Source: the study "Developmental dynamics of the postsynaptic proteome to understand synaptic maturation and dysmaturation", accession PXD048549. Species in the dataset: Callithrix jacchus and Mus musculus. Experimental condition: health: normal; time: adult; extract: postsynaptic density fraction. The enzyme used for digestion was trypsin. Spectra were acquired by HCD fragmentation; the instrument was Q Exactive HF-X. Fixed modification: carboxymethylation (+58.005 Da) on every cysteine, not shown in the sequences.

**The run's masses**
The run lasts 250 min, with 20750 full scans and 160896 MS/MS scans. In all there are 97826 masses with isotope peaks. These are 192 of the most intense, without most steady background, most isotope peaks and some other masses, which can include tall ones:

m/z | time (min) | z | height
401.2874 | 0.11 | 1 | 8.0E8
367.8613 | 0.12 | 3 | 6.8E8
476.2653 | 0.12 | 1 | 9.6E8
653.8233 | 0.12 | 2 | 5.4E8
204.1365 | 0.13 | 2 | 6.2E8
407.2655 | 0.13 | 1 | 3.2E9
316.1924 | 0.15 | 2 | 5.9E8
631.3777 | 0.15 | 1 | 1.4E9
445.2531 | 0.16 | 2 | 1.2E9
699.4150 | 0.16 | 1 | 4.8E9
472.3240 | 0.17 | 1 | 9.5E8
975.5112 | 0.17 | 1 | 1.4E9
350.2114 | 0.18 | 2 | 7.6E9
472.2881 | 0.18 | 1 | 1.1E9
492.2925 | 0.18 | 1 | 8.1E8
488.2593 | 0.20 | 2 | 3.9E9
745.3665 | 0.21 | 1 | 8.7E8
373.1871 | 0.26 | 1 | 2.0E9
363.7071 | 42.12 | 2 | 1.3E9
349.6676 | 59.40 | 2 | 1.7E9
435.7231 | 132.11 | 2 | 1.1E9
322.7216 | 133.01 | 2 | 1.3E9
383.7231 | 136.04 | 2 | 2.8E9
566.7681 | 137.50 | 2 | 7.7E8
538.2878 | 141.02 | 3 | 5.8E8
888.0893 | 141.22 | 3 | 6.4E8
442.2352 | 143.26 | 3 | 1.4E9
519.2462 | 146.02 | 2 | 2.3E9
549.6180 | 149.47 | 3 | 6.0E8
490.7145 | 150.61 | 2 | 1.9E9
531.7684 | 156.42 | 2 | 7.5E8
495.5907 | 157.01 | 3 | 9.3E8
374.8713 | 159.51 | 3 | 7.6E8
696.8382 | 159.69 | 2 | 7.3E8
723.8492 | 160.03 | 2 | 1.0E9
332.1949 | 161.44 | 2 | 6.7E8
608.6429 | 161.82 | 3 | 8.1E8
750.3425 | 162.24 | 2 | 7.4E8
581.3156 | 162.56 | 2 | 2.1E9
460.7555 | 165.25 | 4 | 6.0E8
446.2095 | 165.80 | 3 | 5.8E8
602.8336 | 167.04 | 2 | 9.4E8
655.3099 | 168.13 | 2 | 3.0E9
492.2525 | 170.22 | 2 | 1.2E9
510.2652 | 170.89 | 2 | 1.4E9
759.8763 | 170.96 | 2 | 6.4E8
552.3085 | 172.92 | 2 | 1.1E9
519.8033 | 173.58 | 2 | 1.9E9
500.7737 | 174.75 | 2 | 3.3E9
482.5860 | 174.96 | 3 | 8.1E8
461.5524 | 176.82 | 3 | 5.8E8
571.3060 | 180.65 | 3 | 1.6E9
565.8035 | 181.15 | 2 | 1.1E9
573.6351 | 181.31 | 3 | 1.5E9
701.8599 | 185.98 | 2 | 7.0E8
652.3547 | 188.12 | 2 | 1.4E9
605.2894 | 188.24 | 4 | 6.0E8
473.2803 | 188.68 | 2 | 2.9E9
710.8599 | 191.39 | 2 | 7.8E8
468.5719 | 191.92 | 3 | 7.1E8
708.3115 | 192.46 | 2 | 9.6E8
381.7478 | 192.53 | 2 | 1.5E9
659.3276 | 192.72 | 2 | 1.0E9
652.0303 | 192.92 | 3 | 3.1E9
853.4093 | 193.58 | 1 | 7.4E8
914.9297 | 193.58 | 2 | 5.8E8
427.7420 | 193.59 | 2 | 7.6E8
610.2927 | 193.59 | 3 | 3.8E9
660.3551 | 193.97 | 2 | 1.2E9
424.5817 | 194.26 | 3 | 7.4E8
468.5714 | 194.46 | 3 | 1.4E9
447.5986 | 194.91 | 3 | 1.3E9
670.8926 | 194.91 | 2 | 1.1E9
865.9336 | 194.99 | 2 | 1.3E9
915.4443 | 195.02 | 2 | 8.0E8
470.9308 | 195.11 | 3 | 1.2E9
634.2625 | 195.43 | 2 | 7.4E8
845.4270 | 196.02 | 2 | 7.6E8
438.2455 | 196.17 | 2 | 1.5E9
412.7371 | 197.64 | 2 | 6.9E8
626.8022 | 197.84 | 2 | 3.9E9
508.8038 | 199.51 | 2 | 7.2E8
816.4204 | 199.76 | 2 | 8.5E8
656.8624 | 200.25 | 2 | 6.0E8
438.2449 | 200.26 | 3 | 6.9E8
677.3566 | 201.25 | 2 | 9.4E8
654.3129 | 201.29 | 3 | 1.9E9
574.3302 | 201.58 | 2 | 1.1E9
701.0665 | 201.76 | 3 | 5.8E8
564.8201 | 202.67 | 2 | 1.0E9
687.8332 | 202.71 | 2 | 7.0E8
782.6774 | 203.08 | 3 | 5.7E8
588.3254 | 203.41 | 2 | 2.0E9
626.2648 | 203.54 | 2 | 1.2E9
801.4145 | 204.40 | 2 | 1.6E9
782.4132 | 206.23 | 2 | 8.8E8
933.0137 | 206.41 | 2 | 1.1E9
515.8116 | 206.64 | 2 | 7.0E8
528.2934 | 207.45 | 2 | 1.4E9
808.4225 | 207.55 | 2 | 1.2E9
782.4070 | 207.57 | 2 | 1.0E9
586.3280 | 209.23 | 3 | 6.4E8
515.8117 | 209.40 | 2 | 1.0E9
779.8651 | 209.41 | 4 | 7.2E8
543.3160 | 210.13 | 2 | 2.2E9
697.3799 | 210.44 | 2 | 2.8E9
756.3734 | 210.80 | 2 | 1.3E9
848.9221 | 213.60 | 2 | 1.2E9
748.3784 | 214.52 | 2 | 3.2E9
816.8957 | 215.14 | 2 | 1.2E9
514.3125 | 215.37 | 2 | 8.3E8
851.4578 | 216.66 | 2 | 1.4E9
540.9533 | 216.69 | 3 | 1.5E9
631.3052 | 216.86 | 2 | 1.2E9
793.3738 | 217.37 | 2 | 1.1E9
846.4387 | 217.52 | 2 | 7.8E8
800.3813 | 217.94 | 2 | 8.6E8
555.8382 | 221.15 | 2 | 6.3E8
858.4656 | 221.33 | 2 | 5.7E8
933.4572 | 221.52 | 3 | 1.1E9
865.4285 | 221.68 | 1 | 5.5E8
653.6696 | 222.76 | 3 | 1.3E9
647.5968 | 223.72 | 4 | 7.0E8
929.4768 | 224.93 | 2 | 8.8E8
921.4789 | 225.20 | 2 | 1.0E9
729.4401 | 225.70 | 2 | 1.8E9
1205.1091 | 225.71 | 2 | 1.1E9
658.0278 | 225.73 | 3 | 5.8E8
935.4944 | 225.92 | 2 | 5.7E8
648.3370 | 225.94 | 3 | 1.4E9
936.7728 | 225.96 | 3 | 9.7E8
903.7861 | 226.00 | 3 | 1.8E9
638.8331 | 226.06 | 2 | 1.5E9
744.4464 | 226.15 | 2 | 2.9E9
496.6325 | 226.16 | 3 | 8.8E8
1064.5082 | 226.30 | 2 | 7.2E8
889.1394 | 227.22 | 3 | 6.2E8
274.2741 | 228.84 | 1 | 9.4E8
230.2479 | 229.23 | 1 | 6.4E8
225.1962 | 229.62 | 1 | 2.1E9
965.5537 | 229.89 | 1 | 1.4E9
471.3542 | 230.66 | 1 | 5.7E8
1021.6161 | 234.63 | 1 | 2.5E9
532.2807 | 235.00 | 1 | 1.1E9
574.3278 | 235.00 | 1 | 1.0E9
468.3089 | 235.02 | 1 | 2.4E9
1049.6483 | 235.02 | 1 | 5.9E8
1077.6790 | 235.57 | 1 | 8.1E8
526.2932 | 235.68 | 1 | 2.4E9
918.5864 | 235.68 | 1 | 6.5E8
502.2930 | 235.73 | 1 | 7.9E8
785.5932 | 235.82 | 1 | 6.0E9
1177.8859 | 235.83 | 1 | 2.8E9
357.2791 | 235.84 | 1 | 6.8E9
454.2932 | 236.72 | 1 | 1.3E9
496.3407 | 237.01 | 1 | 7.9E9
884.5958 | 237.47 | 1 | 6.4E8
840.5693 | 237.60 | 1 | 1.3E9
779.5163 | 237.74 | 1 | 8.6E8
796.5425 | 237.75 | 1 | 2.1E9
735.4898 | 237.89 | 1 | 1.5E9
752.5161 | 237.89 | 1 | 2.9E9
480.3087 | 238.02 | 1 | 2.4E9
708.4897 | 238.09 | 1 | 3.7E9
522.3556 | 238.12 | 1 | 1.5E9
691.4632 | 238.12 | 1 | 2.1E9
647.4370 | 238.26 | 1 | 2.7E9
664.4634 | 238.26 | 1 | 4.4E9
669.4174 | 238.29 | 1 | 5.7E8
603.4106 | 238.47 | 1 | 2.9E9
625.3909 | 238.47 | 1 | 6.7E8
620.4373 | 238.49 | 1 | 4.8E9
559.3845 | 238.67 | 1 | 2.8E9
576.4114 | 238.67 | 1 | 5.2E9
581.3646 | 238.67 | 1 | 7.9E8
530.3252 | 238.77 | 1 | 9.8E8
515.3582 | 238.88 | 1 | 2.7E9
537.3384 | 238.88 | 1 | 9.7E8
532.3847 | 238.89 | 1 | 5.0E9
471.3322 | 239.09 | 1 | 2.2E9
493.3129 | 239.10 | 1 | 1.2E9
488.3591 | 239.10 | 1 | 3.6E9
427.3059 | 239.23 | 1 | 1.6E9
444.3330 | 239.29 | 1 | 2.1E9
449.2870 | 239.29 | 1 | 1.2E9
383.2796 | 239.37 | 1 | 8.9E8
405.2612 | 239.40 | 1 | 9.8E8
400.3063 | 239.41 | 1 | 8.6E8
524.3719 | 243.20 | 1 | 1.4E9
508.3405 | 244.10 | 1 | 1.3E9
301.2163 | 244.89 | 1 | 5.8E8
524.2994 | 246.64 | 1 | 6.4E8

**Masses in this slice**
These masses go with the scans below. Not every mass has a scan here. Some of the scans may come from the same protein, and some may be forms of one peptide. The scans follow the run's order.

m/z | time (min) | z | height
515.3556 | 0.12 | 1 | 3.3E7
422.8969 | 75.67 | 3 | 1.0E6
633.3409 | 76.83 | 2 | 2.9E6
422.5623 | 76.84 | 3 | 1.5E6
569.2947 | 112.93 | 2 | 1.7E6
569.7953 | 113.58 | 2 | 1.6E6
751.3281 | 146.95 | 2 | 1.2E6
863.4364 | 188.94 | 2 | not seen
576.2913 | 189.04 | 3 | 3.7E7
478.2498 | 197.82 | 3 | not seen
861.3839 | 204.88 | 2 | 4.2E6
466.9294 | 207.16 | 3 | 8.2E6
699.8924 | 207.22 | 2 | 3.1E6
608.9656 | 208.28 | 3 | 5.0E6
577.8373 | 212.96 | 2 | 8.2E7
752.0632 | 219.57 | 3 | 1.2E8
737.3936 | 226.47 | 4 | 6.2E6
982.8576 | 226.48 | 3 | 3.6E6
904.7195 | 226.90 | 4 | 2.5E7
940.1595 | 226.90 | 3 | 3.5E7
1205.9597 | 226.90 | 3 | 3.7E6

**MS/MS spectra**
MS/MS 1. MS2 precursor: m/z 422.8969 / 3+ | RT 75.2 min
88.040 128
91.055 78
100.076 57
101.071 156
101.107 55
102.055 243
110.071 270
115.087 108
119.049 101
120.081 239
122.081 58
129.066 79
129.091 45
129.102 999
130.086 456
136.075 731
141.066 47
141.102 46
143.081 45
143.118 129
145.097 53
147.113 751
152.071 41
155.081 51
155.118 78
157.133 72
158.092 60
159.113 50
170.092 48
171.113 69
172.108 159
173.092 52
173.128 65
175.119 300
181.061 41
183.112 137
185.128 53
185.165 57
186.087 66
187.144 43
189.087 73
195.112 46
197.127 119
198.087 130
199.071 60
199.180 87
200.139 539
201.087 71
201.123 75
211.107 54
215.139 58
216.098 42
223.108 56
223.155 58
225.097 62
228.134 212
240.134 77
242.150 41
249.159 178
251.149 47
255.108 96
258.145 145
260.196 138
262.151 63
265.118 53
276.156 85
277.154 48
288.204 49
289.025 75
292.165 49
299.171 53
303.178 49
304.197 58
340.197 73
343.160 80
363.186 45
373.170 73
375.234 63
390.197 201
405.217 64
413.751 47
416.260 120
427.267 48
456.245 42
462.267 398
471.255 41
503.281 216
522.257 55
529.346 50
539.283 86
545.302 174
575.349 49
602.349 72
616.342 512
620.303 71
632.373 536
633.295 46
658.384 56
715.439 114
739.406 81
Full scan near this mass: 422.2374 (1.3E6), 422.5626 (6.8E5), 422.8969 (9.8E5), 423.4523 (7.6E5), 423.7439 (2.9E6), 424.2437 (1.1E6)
Candidate: KYTEQIINEK as its M+1 isotope
Confidence in the match: very strong
Peak assignments: 147.113 y1 | 276.156 y2 | 390.197 y3 | 503.281 y4 | 292.165 b2 | 522.257 b4 | 129.102 y1-H2O | 130.086 y1-NH3 | 258.145 y2-H2O | 373.170 y3-NH3 | 101.107 a1 | 101.071 immonium Q | 102.055 immonium E | 136.075 immonium Y

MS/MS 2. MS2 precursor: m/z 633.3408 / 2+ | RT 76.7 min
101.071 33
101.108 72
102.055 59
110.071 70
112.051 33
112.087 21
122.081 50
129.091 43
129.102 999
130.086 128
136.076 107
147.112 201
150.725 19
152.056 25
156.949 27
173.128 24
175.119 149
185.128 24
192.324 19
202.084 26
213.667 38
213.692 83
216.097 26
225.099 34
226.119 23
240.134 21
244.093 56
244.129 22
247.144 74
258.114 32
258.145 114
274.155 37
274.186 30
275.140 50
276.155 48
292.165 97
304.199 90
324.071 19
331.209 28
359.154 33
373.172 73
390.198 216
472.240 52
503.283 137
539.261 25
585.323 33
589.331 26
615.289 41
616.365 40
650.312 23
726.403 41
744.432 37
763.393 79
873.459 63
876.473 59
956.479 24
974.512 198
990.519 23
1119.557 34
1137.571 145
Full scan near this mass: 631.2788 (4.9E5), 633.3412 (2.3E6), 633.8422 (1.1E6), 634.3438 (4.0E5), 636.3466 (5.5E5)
Candidate: KYTEQIINEK
Confidence in the match: very strong
Peak assignments: 147.112 y1 | 276.155 y2 | 390.198 y3 | 503.283 y4 | 616.365 y5 | 744.432 y6 | 873.459 y7 | 974.512 y8 | 1137.571 y9 | 292.165 b2 | 650.312 b5 | 763.393 b6 | 876.473 b7 | 990.519 b8 | 1119.557 b9 | 129.102 y1-H2O | 130.086 y1-NH3 | 258.145 y2-H2O | 373.172 y3-NH3 | 726.403 y6-H2O | 274.155 b2-H2O | 275.140 b2-NH3 | 101.108 a1 | 216.097 NE-CO internal | 244.093 NE internal | 359.154 TEQ internal | 472.240 TEQI internal | 101.071 immonium Q | 102.055 immonium E | 136.076 immonium Y

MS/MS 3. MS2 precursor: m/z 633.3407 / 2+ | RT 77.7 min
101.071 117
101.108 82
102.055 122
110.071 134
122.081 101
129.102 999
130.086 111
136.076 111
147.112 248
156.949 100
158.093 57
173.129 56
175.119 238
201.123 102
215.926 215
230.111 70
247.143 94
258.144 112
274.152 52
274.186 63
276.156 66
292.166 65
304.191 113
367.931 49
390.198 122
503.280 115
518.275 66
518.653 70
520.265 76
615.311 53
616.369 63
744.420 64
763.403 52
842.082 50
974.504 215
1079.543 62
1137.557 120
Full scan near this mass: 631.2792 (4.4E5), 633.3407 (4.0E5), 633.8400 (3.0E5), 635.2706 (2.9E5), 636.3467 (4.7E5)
The same precursor as scan 2. The peaks in common include that scan's y1, y2, y3, y4, y5, y6, y8 and y9.
Candidate: KYTEQIINEK
Confidence in the match: very strong
Peak assignments: 147.112 y1 | 276.156 y2 | 390.198 y3 | 503.280 y4 | 616.369 y5 | 744.420 y6 | 974.504 y8 | 1137.557 y9 | 292.166 b2 | 763.403 b6 | 129.102 y1-H2O | 130.086 y1-NH3 | 258.144 y2-H2O | 274.152 b2-H2O | 101.108 a1 | 101.071 immonium Q | 102.055 immonium E | 136.076 immonium Y

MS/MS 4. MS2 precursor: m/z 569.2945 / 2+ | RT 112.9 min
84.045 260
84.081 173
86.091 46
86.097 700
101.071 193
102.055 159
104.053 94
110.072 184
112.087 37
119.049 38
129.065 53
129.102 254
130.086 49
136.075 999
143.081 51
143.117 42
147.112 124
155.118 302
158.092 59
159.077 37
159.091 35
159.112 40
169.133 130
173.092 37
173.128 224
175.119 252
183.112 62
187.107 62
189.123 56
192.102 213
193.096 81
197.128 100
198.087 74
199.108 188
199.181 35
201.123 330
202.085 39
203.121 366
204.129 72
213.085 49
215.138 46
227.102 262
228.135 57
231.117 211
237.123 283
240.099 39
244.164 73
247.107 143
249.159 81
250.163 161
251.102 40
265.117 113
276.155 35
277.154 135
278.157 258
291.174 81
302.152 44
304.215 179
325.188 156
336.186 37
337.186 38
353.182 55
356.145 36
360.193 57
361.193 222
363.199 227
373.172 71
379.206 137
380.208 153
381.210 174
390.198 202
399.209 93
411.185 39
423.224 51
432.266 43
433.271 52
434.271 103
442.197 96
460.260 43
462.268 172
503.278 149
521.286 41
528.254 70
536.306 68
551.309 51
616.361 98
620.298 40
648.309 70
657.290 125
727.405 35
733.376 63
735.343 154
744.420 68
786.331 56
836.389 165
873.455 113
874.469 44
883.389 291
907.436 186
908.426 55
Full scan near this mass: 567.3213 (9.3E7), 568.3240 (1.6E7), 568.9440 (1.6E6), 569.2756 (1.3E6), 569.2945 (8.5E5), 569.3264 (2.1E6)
Compared with scan 3, the neutral mass is about 128.09 Da lighter. Recurring here: scan 3's y1, y2, y3, y4, y5 and y6.
Candidate: YTEQIINEK
Confidence in the match: very strong
Peak assignments: 147.112 y1 | 276.155 y2 | 390.198 y3 | 503.278 y4 | 616.361 y5 | 744.420 y6 | 873.455 y7 | 265.117 b2 | 129.102 y1-H2O | 130.086 y1-NH3 | 373.172 y3-NH3 | 727.405 y6-NH3 | 247.107 b2-H2O | 237.123 a2 | 84.045 immonium E-H2O | 84.081 immonium K-NH3 | 86.097 immonium L/I | 101.071 immonium Q | 102.055 immonium E | 136.075 immonium Y

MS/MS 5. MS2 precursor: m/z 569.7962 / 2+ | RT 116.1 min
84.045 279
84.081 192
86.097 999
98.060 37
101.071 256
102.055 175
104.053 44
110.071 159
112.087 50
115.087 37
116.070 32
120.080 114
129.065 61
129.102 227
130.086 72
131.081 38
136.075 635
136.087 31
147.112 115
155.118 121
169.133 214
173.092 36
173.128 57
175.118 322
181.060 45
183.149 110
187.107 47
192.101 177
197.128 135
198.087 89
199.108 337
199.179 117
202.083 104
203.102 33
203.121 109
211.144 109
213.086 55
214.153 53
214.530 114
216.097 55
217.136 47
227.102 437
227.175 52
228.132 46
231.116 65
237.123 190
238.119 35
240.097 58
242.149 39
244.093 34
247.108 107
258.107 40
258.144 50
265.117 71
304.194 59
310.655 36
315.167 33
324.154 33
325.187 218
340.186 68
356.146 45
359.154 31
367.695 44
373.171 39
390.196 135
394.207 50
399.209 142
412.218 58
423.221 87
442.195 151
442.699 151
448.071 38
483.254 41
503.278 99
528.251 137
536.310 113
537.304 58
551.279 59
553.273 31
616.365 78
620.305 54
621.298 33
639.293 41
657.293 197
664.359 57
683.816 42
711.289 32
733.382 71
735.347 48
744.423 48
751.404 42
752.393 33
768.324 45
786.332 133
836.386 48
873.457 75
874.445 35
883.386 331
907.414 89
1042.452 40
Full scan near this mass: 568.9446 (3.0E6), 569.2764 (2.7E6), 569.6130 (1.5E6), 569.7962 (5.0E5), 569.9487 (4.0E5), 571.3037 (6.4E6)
Candidate: YTEQIINEK as its M+1 isotope
Confidence in the match: strong
Peak assignments: 147.112 y1 | 390.196 y3 | 503.278 y4 | 616.365 y5 | 744.423 y6 | 873.457 y7 | 265.117 b2 | 129.102 y1-H2O | 130.086 y1-NH3 | 258.144 y2-H2O | 373.171 y3-NH3 | 247.108 b2-H2O | 237.123 a2 | 359.154 TEQ internal | 84.045 immonium E-H2O | 84.081 immonium K-NH3 | 86.097 immonium L/I | 101.071 immonium Q | 102.055 immonium E | 136.075 immonium Y

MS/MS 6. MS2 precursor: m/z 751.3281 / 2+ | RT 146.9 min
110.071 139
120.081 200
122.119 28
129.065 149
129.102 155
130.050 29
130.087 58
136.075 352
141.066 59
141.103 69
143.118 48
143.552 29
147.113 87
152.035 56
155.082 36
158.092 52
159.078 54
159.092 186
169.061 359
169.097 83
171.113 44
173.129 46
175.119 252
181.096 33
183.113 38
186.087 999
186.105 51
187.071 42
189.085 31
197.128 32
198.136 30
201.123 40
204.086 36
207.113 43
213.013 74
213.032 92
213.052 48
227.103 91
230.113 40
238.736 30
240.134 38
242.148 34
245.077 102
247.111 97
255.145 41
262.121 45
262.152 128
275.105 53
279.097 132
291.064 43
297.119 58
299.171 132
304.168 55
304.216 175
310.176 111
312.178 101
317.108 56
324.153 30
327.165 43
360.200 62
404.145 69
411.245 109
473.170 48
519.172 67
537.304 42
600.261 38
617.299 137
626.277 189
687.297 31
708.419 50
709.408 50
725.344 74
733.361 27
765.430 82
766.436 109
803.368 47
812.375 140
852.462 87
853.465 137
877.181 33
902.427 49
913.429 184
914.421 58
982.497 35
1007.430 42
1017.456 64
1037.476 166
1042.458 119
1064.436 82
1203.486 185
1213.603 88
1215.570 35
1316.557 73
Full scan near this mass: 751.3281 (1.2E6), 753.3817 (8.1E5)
Candidate: GQLCETSVSNDYK
Confidence in the match: very strong
Peak assignments: 147.113 y1 | 310.176 y2 | 626.277 y5 | 725.344 y6 | 812.375 y7 | 913.429 y8 | 1042.458 y9 | 1203.486 y10 | 1316.557 y11 | 186.087 b2 | 299.171 b3 | 129.102 y1-H2O | 130.087 y1-NH3 | 169.061 b2-NH3 | 158.092 a2 | 317.108 SND internal | 404.145 LCE internal | 136.075 immonium Y

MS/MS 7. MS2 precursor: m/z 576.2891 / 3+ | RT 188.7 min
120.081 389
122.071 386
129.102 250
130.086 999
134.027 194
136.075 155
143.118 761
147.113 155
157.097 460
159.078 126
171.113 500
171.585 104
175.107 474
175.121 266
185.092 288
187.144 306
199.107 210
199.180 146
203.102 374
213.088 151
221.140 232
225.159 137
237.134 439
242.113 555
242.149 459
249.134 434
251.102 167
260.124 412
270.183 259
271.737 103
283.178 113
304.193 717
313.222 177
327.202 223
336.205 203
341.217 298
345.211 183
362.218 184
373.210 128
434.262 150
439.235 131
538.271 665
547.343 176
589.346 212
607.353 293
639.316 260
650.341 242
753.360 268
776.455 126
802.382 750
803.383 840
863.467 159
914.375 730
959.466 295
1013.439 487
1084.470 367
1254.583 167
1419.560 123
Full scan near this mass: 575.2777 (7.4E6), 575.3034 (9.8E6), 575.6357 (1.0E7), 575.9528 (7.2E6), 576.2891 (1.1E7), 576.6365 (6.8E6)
Candidate: TTGLVGLAVCNTPHER as its M+1 isotope
Confidence in the match: very strong
Peak assignments: 175.121 y1 | 538.271 y4 | 639.316 y5 | 753.360 y6 | 914.375 y7 | 1013.439 y8 | 1084.470 y9 | 1254.583 y11 | 203.102 b2 | 260.124 b3 | 373.210 b4 | 185.092 b2-H2O | 242.113 b3-H2O | 175.107 a2 | 345.211 a4 | 242.149 GLA internal | 270.183 GLV internal | 327.202 GLVG internal | 341.217 VGLA internal

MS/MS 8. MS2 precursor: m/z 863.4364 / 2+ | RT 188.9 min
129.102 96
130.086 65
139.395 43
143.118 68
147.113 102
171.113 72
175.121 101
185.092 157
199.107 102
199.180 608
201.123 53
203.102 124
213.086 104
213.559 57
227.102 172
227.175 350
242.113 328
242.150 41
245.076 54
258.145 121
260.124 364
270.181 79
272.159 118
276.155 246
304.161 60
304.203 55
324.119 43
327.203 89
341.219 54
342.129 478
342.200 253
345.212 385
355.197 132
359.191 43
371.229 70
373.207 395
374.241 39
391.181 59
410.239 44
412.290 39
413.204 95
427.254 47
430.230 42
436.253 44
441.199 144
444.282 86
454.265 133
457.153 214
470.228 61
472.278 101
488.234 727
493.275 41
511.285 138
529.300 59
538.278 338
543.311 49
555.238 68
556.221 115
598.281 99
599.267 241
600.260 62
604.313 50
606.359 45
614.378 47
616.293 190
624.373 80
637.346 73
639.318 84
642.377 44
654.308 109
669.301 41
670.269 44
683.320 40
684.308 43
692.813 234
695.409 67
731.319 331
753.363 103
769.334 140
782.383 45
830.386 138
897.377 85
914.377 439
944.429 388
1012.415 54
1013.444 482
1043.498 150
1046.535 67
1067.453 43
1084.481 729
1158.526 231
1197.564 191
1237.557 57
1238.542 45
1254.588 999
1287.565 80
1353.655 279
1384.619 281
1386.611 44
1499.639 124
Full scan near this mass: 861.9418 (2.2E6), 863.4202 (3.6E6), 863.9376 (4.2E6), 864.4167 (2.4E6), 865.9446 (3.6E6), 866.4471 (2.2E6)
Candidate: TTGLVGLAVCNTPHER
Confidence in the match: very strong
Peak assignments: 175.121 y1 | 304.161 y2 | 538.278 y4 | 639.318 y5 | 753.363 y6 | 914.377 y7 | 1013.444 y8 | 1084.481 y9 | 1197.564 y10 | 1254.588 y11 | 1353.655 y12 | 203.102 b2 | 260.124 b3 | 373.207 b4 | 472.278 b5 | 529.300 b6 | 642.377 b7 | 1067.453 y9-NH3 | 1237.557 y11-NH3 | 185.092 b2-H2O | 242.113 b3-H2O | 355.197 b4-H2O | 454.265 b5-H2O | 511.285 b6-H2O | 624.373 b7-H2O | 695.409 b8-H2O | 345.212 a4 | 444.282 a5 | 242.150 GLA internal | 270.181 GLV internal | 272.159 TGL internal | 327.203 GLVG internal | 341.219 VGLA internal | 371.229 TGLV internal
Probably mixed in: LLDPEDVNVDQPDEK, 2+, precursor 863.41. Ions: 147.113 y1 | 227.175 b2 | 276.155 y2 | 342.200 b3 | 391.181 y3 | 488.234 y4 | 616.293 y5 | 683.320 b6 | 731.319 y6 | 830.386 y7 | 944.429 y8 | 1043.498 y9 | 1158.526 y10 | 1287.565 y11 | 1384.619 y12 | 1499.639 y13

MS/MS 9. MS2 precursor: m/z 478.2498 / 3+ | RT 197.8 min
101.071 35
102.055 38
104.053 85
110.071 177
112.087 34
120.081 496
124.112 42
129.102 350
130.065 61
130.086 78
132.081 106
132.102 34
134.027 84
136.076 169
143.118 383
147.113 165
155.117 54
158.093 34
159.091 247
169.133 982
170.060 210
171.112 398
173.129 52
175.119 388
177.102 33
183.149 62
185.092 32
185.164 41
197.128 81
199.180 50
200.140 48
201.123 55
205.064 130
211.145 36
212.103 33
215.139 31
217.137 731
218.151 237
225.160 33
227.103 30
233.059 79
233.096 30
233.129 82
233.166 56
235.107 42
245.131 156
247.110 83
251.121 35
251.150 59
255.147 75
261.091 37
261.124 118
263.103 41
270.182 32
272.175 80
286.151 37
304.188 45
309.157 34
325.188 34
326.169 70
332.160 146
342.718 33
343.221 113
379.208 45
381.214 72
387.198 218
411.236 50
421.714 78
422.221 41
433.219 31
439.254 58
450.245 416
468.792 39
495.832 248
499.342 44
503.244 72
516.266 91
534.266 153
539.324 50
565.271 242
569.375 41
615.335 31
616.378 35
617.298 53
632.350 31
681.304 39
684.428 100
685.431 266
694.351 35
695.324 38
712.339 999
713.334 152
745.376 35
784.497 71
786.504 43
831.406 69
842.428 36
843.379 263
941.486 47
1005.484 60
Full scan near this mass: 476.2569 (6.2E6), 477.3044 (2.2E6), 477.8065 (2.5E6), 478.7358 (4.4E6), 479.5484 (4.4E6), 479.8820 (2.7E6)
Candidate: WLKPGGLM(ox)FPDR
Confidence in the match: strong
Peak assignments: 175.119 y1 | 387.198 y3 | 534.266 y4 | 681.304 y5 | 1005.484 y9 | 503.244 y9++ | 450.245 b8++ | 158.093 y1-NH3 | 941.486 y9-CH4SO | 411.236 b3-NH3 | 272.175 a2 | 104.053 immonium M | 112.087 immonium R-NH3 | 120.081 immonium F | 159.091 immonium W

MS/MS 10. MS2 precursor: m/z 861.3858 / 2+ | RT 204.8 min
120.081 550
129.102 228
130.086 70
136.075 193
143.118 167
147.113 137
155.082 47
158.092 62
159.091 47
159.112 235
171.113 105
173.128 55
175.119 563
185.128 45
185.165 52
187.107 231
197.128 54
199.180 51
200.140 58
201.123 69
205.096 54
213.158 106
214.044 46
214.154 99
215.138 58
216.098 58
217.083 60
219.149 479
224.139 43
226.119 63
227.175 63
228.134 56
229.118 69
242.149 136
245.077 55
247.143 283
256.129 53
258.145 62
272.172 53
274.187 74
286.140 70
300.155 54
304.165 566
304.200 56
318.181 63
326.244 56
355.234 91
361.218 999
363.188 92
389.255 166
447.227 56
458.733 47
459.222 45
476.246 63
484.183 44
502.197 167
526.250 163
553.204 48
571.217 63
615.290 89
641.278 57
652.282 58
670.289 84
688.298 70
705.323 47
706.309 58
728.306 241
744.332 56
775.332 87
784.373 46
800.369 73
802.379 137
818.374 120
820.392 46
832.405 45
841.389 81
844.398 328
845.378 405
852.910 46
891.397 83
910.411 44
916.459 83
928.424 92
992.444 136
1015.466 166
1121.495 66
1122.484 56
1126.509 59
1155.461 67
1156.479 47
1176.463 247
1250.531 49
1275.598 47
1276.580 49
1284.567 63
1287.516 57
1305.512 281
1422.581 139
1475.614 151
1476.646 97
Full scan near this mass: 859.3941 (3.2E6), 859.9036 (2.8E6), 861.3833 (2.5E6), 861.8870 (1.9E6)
Candidate: VFGIECSSISDYSEK
Confidence in the match: very strong
Peak assignments: 147.113 y1 | 363.188 y3 | 526.250 y4 | 641.278 y5 | 728.306 y6 | 841.389 y7 | 928.424 y8 | 1015.466 y9 | 1176.463 y10 | 1305.512 y11 | 1475.614 y13 | 247.143 b2 | 304.165 b3 | 129.102 y1-H2O | 130.086 y1-NH3 | 258.145 y2-H2O | 910.411 y8-H2O | 1287.516 y11-H2O | 219.149 a2 | 300.155 GIE internal | 318.181 FGI internal | 120.081 immonium F | 136.075 immonium Y

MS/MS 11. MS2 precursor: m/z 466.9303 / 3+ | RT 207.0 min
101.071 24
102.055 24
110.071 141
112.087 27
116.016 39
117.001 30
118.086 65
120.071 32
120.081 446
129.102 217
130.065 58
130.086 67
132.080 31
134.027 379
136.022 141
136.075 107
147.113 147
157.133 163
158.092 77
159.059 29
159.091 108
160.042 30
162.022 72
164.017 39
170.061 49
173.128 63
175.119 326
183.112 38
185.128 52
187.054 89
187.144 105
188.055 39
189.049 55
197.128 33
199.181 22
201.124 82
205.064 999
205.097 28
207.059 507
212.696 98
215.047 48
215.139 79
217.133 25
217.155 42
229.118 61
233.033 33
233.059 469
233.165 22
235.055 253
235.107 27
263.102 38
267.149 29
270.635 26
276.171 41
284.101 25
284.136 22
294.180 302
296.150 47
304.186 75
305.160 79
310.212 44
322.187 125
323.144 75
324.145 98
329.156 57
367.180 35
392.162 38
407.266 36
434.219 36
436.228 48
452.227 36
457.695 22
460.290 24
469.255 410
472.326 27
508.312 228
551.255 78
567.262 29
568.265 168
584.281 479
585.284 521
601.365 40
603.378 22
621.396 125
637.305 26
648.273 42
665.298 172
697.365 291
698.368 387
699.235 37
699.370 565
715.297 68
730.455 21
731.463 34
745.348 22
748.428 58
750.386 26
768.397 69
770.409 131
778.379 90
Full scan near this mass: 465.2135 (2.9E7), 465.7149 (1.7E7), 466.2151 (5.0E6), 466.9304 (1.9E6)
Candidate: ANHLDNIITIFK
Confidence in the match: very strong
Peak assignments: 147.113 y1 | 294.180 y2 | 407.266 y3 | 508.312 y4 | 621.396 y5 | 323.144 b3 | 436.228 b4 | 551.255 b5 | 665.298 b6 | 778.379 b7 | 129.102 y1-H2O | 130.086 y1-NH3 | 276.171 y2-H2O | 603.378 y5-H2O | 648.273 b6-NH3 | 324.145 b6-H2O++ | 158.092 a2 | 637.305 a6 | 750.386 a7 | 110.071 immonium H | 120.081 immonium F

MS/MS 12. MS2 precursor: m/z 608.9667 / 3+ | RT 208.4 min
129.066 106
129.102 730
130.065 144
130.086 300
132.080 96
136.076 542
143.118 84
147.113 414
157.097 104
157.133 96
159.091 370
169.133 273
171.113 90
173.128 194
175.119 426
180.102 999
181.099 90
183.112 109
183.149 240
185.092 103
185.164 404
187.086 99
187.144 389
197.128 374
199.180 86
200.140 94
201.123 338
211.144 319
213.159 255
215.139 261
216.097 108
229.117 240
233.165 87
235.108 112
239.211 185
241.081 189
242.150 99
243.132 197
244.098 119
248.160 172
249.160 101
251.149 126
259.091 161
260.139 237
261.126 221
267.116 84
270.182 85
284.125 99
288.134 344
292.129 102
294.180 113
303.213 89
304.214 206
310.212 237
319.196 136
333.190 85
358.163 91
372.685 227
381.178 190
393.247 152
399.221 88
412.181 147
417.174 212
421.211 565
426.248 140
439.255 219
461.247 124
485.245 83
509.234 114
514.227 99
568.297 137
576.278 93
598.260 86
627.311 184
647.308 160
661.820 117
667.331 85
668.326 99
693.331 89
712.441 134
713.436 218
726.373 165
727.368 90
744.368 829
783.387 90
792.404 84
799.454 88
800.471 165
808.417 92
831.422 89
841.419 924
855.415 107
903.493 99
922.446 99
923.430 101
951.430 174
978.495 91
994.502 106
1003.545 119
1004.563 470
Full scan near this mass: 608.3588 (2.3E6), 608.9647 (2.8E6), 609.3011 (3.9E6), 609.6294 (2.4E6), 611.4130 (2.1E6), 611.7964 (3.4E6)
Candidate: TWEPLVEEPPADQWK
Confidence in the match: very strong
Peak assignments: 147.113 y1 | 333.190 y2 | 461.247 y3 | 576.278 y4 | 647.308 y5 | 744.368 y6 | 372.685 y6++ | 841.419 y7 | 421.211 y7++ | 288.134 b2 | 417.174 b3 | 514.227 b4 | 627.311 b5 | 726.373 b6 | 855.415 b7 | 129.102 y1-H2O | 130.086 y1-NH3 | 260.139 a2 | 284.125 PAD internal | 310.212 PLV internal | 412.181 PADQ internal | 439.255 EPLV internal | 509.234 PPADQ internal | 568.297 PLVEE internal | 598.260 PADQW internal | 159.091 immonium W

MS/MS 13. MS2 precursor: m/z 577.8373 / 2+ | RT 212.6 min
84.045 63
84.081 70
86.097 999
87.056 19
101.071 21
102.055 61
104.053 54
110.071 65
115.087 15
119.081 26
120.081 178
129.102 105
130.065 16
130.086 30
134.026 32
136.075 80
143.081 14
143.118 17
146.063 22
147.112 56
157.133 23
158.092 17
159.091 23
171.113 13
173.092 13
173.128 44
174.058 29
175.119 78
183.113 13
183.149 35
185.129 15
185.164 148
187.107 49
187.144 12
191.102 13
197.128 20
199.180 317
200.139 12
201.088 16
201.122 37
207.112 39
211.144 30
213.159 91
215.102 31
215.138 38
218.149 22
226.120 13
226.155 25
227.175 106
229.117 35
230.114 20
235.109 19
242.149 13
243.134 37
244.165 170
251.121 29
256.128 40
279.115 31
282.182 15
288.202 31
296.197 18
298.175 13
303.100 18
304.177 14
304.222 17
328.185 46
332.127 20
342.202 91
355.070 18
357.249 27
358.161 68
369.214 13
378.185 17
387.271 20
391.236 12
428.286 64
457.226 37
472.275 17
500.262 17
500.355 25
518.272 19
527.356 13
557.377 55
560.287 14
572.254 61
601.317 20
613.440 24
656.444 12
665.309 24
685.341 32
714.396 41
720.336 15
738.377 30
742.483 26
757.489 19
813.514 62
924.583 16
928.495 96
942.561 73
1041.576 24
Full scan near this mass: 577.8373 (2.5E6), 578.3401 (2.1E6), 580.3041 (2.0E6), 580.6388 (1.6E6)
Candidate: ILDVLEDIPK
Confidence in the match: very strong
Peak assignments: 147.112 y1 | 244.165 y2 | 357.249 y3 | 472.275 y4 | 601.317 y5 | 714.396 y6 | 928.495 y8 | 1041.576 y9 | 227.175 b2 | 342.202 b3 | 129.102 y1-H2O | 130.086 y1-NH3 | 226.155 y2-H2O | 199.180 a2 | 183.149 IP-CO internal | 185.164 VL-CO internal | 187.107 DV-CO internal | 201.122 LD-CO internal | 211.144 IP internal | 213.159 VL internal | 215.102 DV internal | 215.138 LE-CO internal | 229.117 LD internal | 243.134 LE internal | 328.185 LDV internal | 358.161 LED internal | 457.226 DVLE internal | 84.045 immonium E-H2O | 84.081 immonium K-NH3 | 86.097 immonium L/I | 102.055 immonium E

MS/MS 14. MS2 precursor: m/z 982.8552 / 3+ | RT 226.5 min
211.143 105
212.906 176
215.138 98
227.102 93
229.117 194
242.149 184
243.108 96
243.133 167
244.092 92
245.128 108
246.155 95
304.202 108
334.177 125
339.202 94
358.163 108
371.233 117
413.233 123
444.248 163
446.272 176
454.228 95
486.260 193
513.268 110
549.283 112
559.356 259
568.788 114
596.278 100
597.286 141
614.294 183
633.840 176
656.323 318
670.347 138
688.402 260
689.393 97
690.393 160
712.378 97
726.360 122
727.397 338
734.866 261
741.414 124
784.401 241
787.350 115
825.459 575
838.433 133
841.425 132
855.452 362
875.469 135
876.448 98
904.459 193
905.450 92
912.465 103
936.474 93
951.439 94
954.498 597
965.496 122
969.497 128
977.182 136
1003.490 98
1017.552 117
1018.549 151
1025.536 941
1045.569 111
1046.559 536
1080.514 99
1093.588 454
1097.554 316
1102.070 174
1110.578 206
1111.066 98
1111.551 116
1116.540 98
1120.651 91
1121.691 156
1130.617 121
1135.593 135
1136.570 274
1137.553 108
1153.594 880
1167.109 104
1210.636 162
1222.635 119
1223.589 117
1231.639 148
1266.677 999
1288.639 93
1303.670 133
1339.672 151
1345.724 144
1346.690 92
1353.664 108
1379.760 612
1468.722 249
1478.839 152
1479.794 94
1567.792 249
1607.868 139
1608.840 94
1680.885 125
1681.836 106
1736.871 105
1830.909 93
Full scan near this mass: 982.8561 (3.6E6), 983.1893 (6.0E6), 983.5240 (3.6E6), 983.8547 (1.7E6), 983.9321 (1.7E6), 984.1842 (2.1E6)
Candidate: KLEDQLQGGQLEEVILQAEHELSLAR
Confidence in the match: very strong
Peak assignments: 246.155 y2 | 446.272 y4 | 559.356 y5 | 688.402 y6 | 825.459 y7 | 413.233 y7++ | 954.498 y8 | 1025.536 y9 | 513.268 y9++ | 1153.594 y10 | 1266.677 y11 | 633.840 y11++ | 1379.760 y12 | 690.393 y12++ | 1478.839 y13 | 1607.868 y14 | 1046.559 y19++ | 1110.578 y20++ | 1167.109 y21++ | 371.233 b3 | 486.260 b4 | 727.397 b6 | 855.452 b7 | 912.465 b8 | 969.497 b9 | 1097.554 b10 | 549.283 b10++ | 1210.636 b11 | 1339.672 b12 | 670.347 b12++ | 1468.722 b13 | 734.866 b13++ | 1567.792 b14 | 784.401 b14++ | 1680.885 b15 | 936.474 y8-H2O | 1135.593 y10-H2O | 1136.570 y10-NH3 | 568.788 y10-NH3++ | 1102.070 y20-NH3++ | 1222.635 y22-NH3++ | 597.286 b5-NH3 | 838.433 b7-NH3 | 1080.514 b10-NH3 | 726.360 b13-NH3++ | 977.182 prec-NH3+++ | 215.138 LE-CO internal | 229.117 EV internal | 242.149 QL internal | 243.108 QGG internal | 243.133 LE internal | 244.092 DQ internal | 358.163 LED internal

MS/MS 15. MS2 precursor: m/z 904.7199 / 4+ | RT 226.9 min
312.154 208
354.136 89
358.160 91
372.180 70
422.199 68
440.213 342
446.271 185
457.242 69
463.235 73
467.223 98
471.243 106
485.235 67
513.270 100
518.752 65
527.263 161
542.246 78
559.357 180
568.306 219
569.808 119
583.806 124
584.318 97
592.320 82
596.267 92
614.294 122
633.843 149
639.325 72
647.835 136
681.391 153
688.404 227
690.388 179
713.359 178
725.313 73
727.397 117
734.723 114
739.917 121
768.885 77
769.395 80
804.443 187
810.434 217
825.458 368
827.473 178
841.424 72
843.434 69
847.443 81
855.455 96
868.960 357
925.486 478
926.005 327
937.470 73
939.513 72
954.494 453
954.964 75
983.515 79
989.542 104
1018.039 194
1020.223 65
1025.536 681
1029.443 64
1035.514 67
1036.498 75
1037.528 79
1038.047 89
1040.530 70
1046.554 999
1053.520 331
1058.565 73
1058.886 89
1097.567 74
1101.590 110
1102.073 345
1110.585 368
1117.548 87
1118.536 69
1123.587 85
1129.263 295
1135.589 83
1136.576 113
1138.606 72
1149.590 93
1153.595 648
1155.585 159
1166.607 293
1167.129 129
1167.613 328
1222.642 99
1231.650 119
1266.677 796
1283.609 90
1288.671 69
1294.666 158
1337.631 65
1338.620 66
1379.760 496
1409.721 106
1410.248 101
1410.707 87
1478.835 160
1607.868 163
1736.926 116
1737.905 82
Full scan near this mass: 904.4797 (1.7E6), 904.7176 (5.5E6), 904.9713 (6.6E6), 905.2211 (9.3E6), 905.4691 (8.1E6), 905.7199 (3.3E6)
Against scan 14, the neutral mass is about 669.31 Da heavier. Recurring here: scan 14's y11++, y12, y12++, y13, y14, y19++, y20++ and y21++. Moved by the same mass: that scan's b3 to 1040.530 (b9 here).
Candidate: TEPDVQKLEDQLQGGQLEEVILQAEHELSLAR
Confidence in the match: very strong
Peak assignments: 446.271 y4 | 559.357 y5 | 688.404 y6 | 825.458 y7 | 954.494 y8 | 1025.536 y9 | 513.270 y9++ | 1153.595 y10 | 1266.677 y11 | 633.843 y11++ | 1379.760 y12 | 690.388 y12++ | 1478.835 y13 | 739.917 y13++ | 1607.868 y14 | 804.443 y14++ | 1736.926 y15 | 868.960 y15++ | 989.542 y17++ | 1018.039 y18++ | 1046.554 y19++ | 1110.585 y20++ | 1167.129 y21++ | 1288.671 y23++ | 1409.721 y25++ | 1058.565 y28+++ | 1129.263 y30+++ | 542.246 b5 | 1040.530 b9 | 1283.609 b11 | 937.470 y8-NH3 | 1135.589 y10-H2O | 1136.576 y10-NH3 | 1038.047 y19-NH3++ | 1101.590 y20-H2O++ | 1102.073 y20-NH3++ | 1222.642 y22-NH3++ | 312.154 PDV internal | 358.160 LED internal | 440.213 PDVQ internal | 467.223 HELS internal | 471.243 LEEV internal | 485.235 DQLQ internal | 568.306 PDVQK internal | 681.391 PDVQKL internal

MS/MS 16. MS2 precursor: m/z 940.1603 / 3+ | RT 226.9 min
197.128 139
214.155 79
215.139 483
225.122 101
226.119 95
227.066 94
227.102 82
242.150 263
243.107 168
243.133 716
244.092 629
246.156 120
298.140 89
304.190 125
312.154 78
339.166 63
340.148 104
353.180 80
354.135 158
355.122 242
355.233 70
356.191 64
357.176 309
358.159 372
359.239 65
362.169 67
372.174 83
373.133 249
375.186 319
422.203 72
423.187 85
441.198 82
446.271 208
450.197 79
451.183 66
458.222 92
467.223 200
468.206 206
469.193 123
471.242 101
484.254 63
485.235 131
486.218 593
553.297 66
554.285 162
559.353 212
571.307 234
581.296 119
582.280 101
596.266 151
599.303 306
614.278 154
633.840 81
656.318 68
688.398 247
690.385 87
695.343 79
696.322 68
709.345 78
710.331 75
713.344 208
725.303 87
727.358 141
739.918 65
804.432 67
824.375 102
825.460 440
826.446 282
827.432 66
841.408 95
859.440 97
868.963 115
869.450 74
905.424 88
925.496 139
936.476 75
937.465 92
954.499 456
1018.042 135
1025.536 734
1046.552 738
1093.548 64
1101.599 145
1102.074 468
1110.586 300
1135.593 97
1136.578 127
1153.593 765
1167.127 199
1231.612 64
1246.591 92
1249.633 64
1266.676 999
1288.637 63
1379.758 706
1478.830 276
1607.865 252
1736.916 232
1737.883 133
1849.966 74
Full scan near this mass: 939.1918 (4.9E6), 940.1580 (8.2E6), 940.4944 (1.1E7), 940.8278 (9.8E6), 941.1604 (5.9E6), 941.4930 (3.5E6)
Compared with scan 14, the neutral mass is about 128.08 Da lighter. Shared peaks include that scan's y11++, y12, y12++, y13, y14, y19++, y20++ and y21++. Moved by the same mass: scan 14's b6 to 599.303 (b5 here), b7 to 727.358 (b6 here), b9 to 841.408 (b8 here).
Candidate: LEDQLQGGQLEEVILQAEHELSLAR
Confidence in the match: very strong
Peak assignments: 246.156 y2 | 359.239 y3 | 446.271 y4 | 559.353 y5 | 688.398 y6 | 825.460 y7 | 954.499 y8 | 1025.536 y9 | 1153.593 y10 | 1266.676 y11 | 633.840 y11++ | 1379.758 y12 | 690.385 y12++ | 1478.830 y13 | 739.918 y13++ | 1607.865 y14 | 804.432 y14++ | 1736.916 y15 | 868.963 y15++ | 925.496 y16++ | 1018.042 y18++ | 1046.552 y19++ | 1110.586 y20++ | 1167.127 y21++ | 243.133 b2 | 358.159 b3 | 486.218 b4 | 599.303 b5 | 727.358 b6 | 841.408 b8 | 936.476 y8-H2O | 937.465 y8-NH3 | 1135.593 y10-H2O | 1136.578 y10-NH3 | 1102.074 y20-NH3++ | 225.122 b2-H2O | 340.148 b3-H2O | 468.206 b4-H2O | 469.193 b4-NH3 | 581.296 b5-H2O | 582.280 b5-NH3 | 709.345 b6-H2O | 710.331 b6-NH3 | 824.375 b8-NH3 | 215.139 a2 | 458.222 a4 | 571.307 a5 | 214.155 QL-CO internal | 242.150 QL internal | 243.107 QGG internal | 244.092 DQ internal | 355.122 EDQ-H2O internal | 355.233 ILQ internal | 356.191 LQGG internal | 357.176 DQL internal | 372.174 LEE internal | 373.133 EDQ internal | 467.223 HELS internal | 471.242 LEEV internal | 485.235 DQLQ internal

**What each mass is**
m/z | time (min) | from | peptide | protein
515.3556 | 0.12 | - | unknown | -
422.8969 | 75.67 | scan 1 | KYTEQIINEK as its M+1 isotope | NDUFA5
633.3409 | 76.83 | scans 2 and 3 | KYTEQIINEK | NDUFA5
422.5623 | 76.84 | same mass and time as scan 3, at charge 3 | KYTEQIINEK | NDUFA5
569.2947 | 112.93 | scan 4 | YTEQIINEK | NDUFA5
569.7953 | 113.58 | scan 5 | YTEQIINEK as its M+1 isotope | NDUFA5
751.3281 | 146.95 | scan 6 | GQLCETSVSNDYK | PRMT8
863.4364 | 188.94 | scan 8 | TTGLVGLAVCNTPHER | NDUFA5
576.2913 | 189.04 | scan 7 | TTGLVGLAVCNTPHER as its M+1 isotope | NDUFA5
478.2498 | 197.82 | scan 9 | WLKPGGLM(ox)FPDR | PRMT8
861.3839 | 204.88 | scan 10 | VFGIECSSISDYSEK | PRMT8
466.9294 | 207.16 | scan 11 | ANHLDNIITIFK | PRMT8
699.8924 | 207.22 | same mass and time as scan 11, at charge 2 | ANHLDNIITIFK | PRMT8
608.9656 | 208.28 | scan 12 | TWEPLVEEPPADQWK | NDUFA5
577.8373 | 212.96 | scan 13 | ILDVLEDIPK | NDUFA5
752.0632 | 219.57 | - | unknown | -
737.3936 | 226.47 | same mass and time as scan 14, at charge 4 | KLEDQLQGGQLEEVILQAEHELSLAR | NDUFA5
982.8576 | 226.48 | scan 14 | KLEDQLQGGQLEEVILQAEHELSLAR | NDUFA5
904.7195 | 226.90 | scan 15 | TEPDVQKLEDQLQGGQLEEVILQAEHELSLAR | NDUFA5
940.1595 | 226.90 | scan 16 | LEDQLQGGQLEEVILQAEHELSLAR | NDUFA5
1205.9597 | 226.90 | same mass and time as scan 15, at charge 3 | TEPDVQKLEDQLQGGQLEEVILQAEHELSLAR | NDUFA5

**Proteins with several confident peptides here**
- Scans 1, 2, 3, 4, 5, 7, 8, 12, 13, 14, 15 and 16: 8 peptides of NADH dehydrogenase [ubiquinone] 1 alpha subcomplex subunit 5 (NDUFA5, F7GKU5). These scans cover residues 8-23, 31-40, 46-55, 61-92 and 99-113 of its 116 residues.
- Scans 6, 9, 10 and 11: 4 peptides of type I protein arginine methyltransferase (PRMT8, U3EMJ8). These scans cover residues 137-151, 155-166, 207-218 and 380-392 of its 394 residues.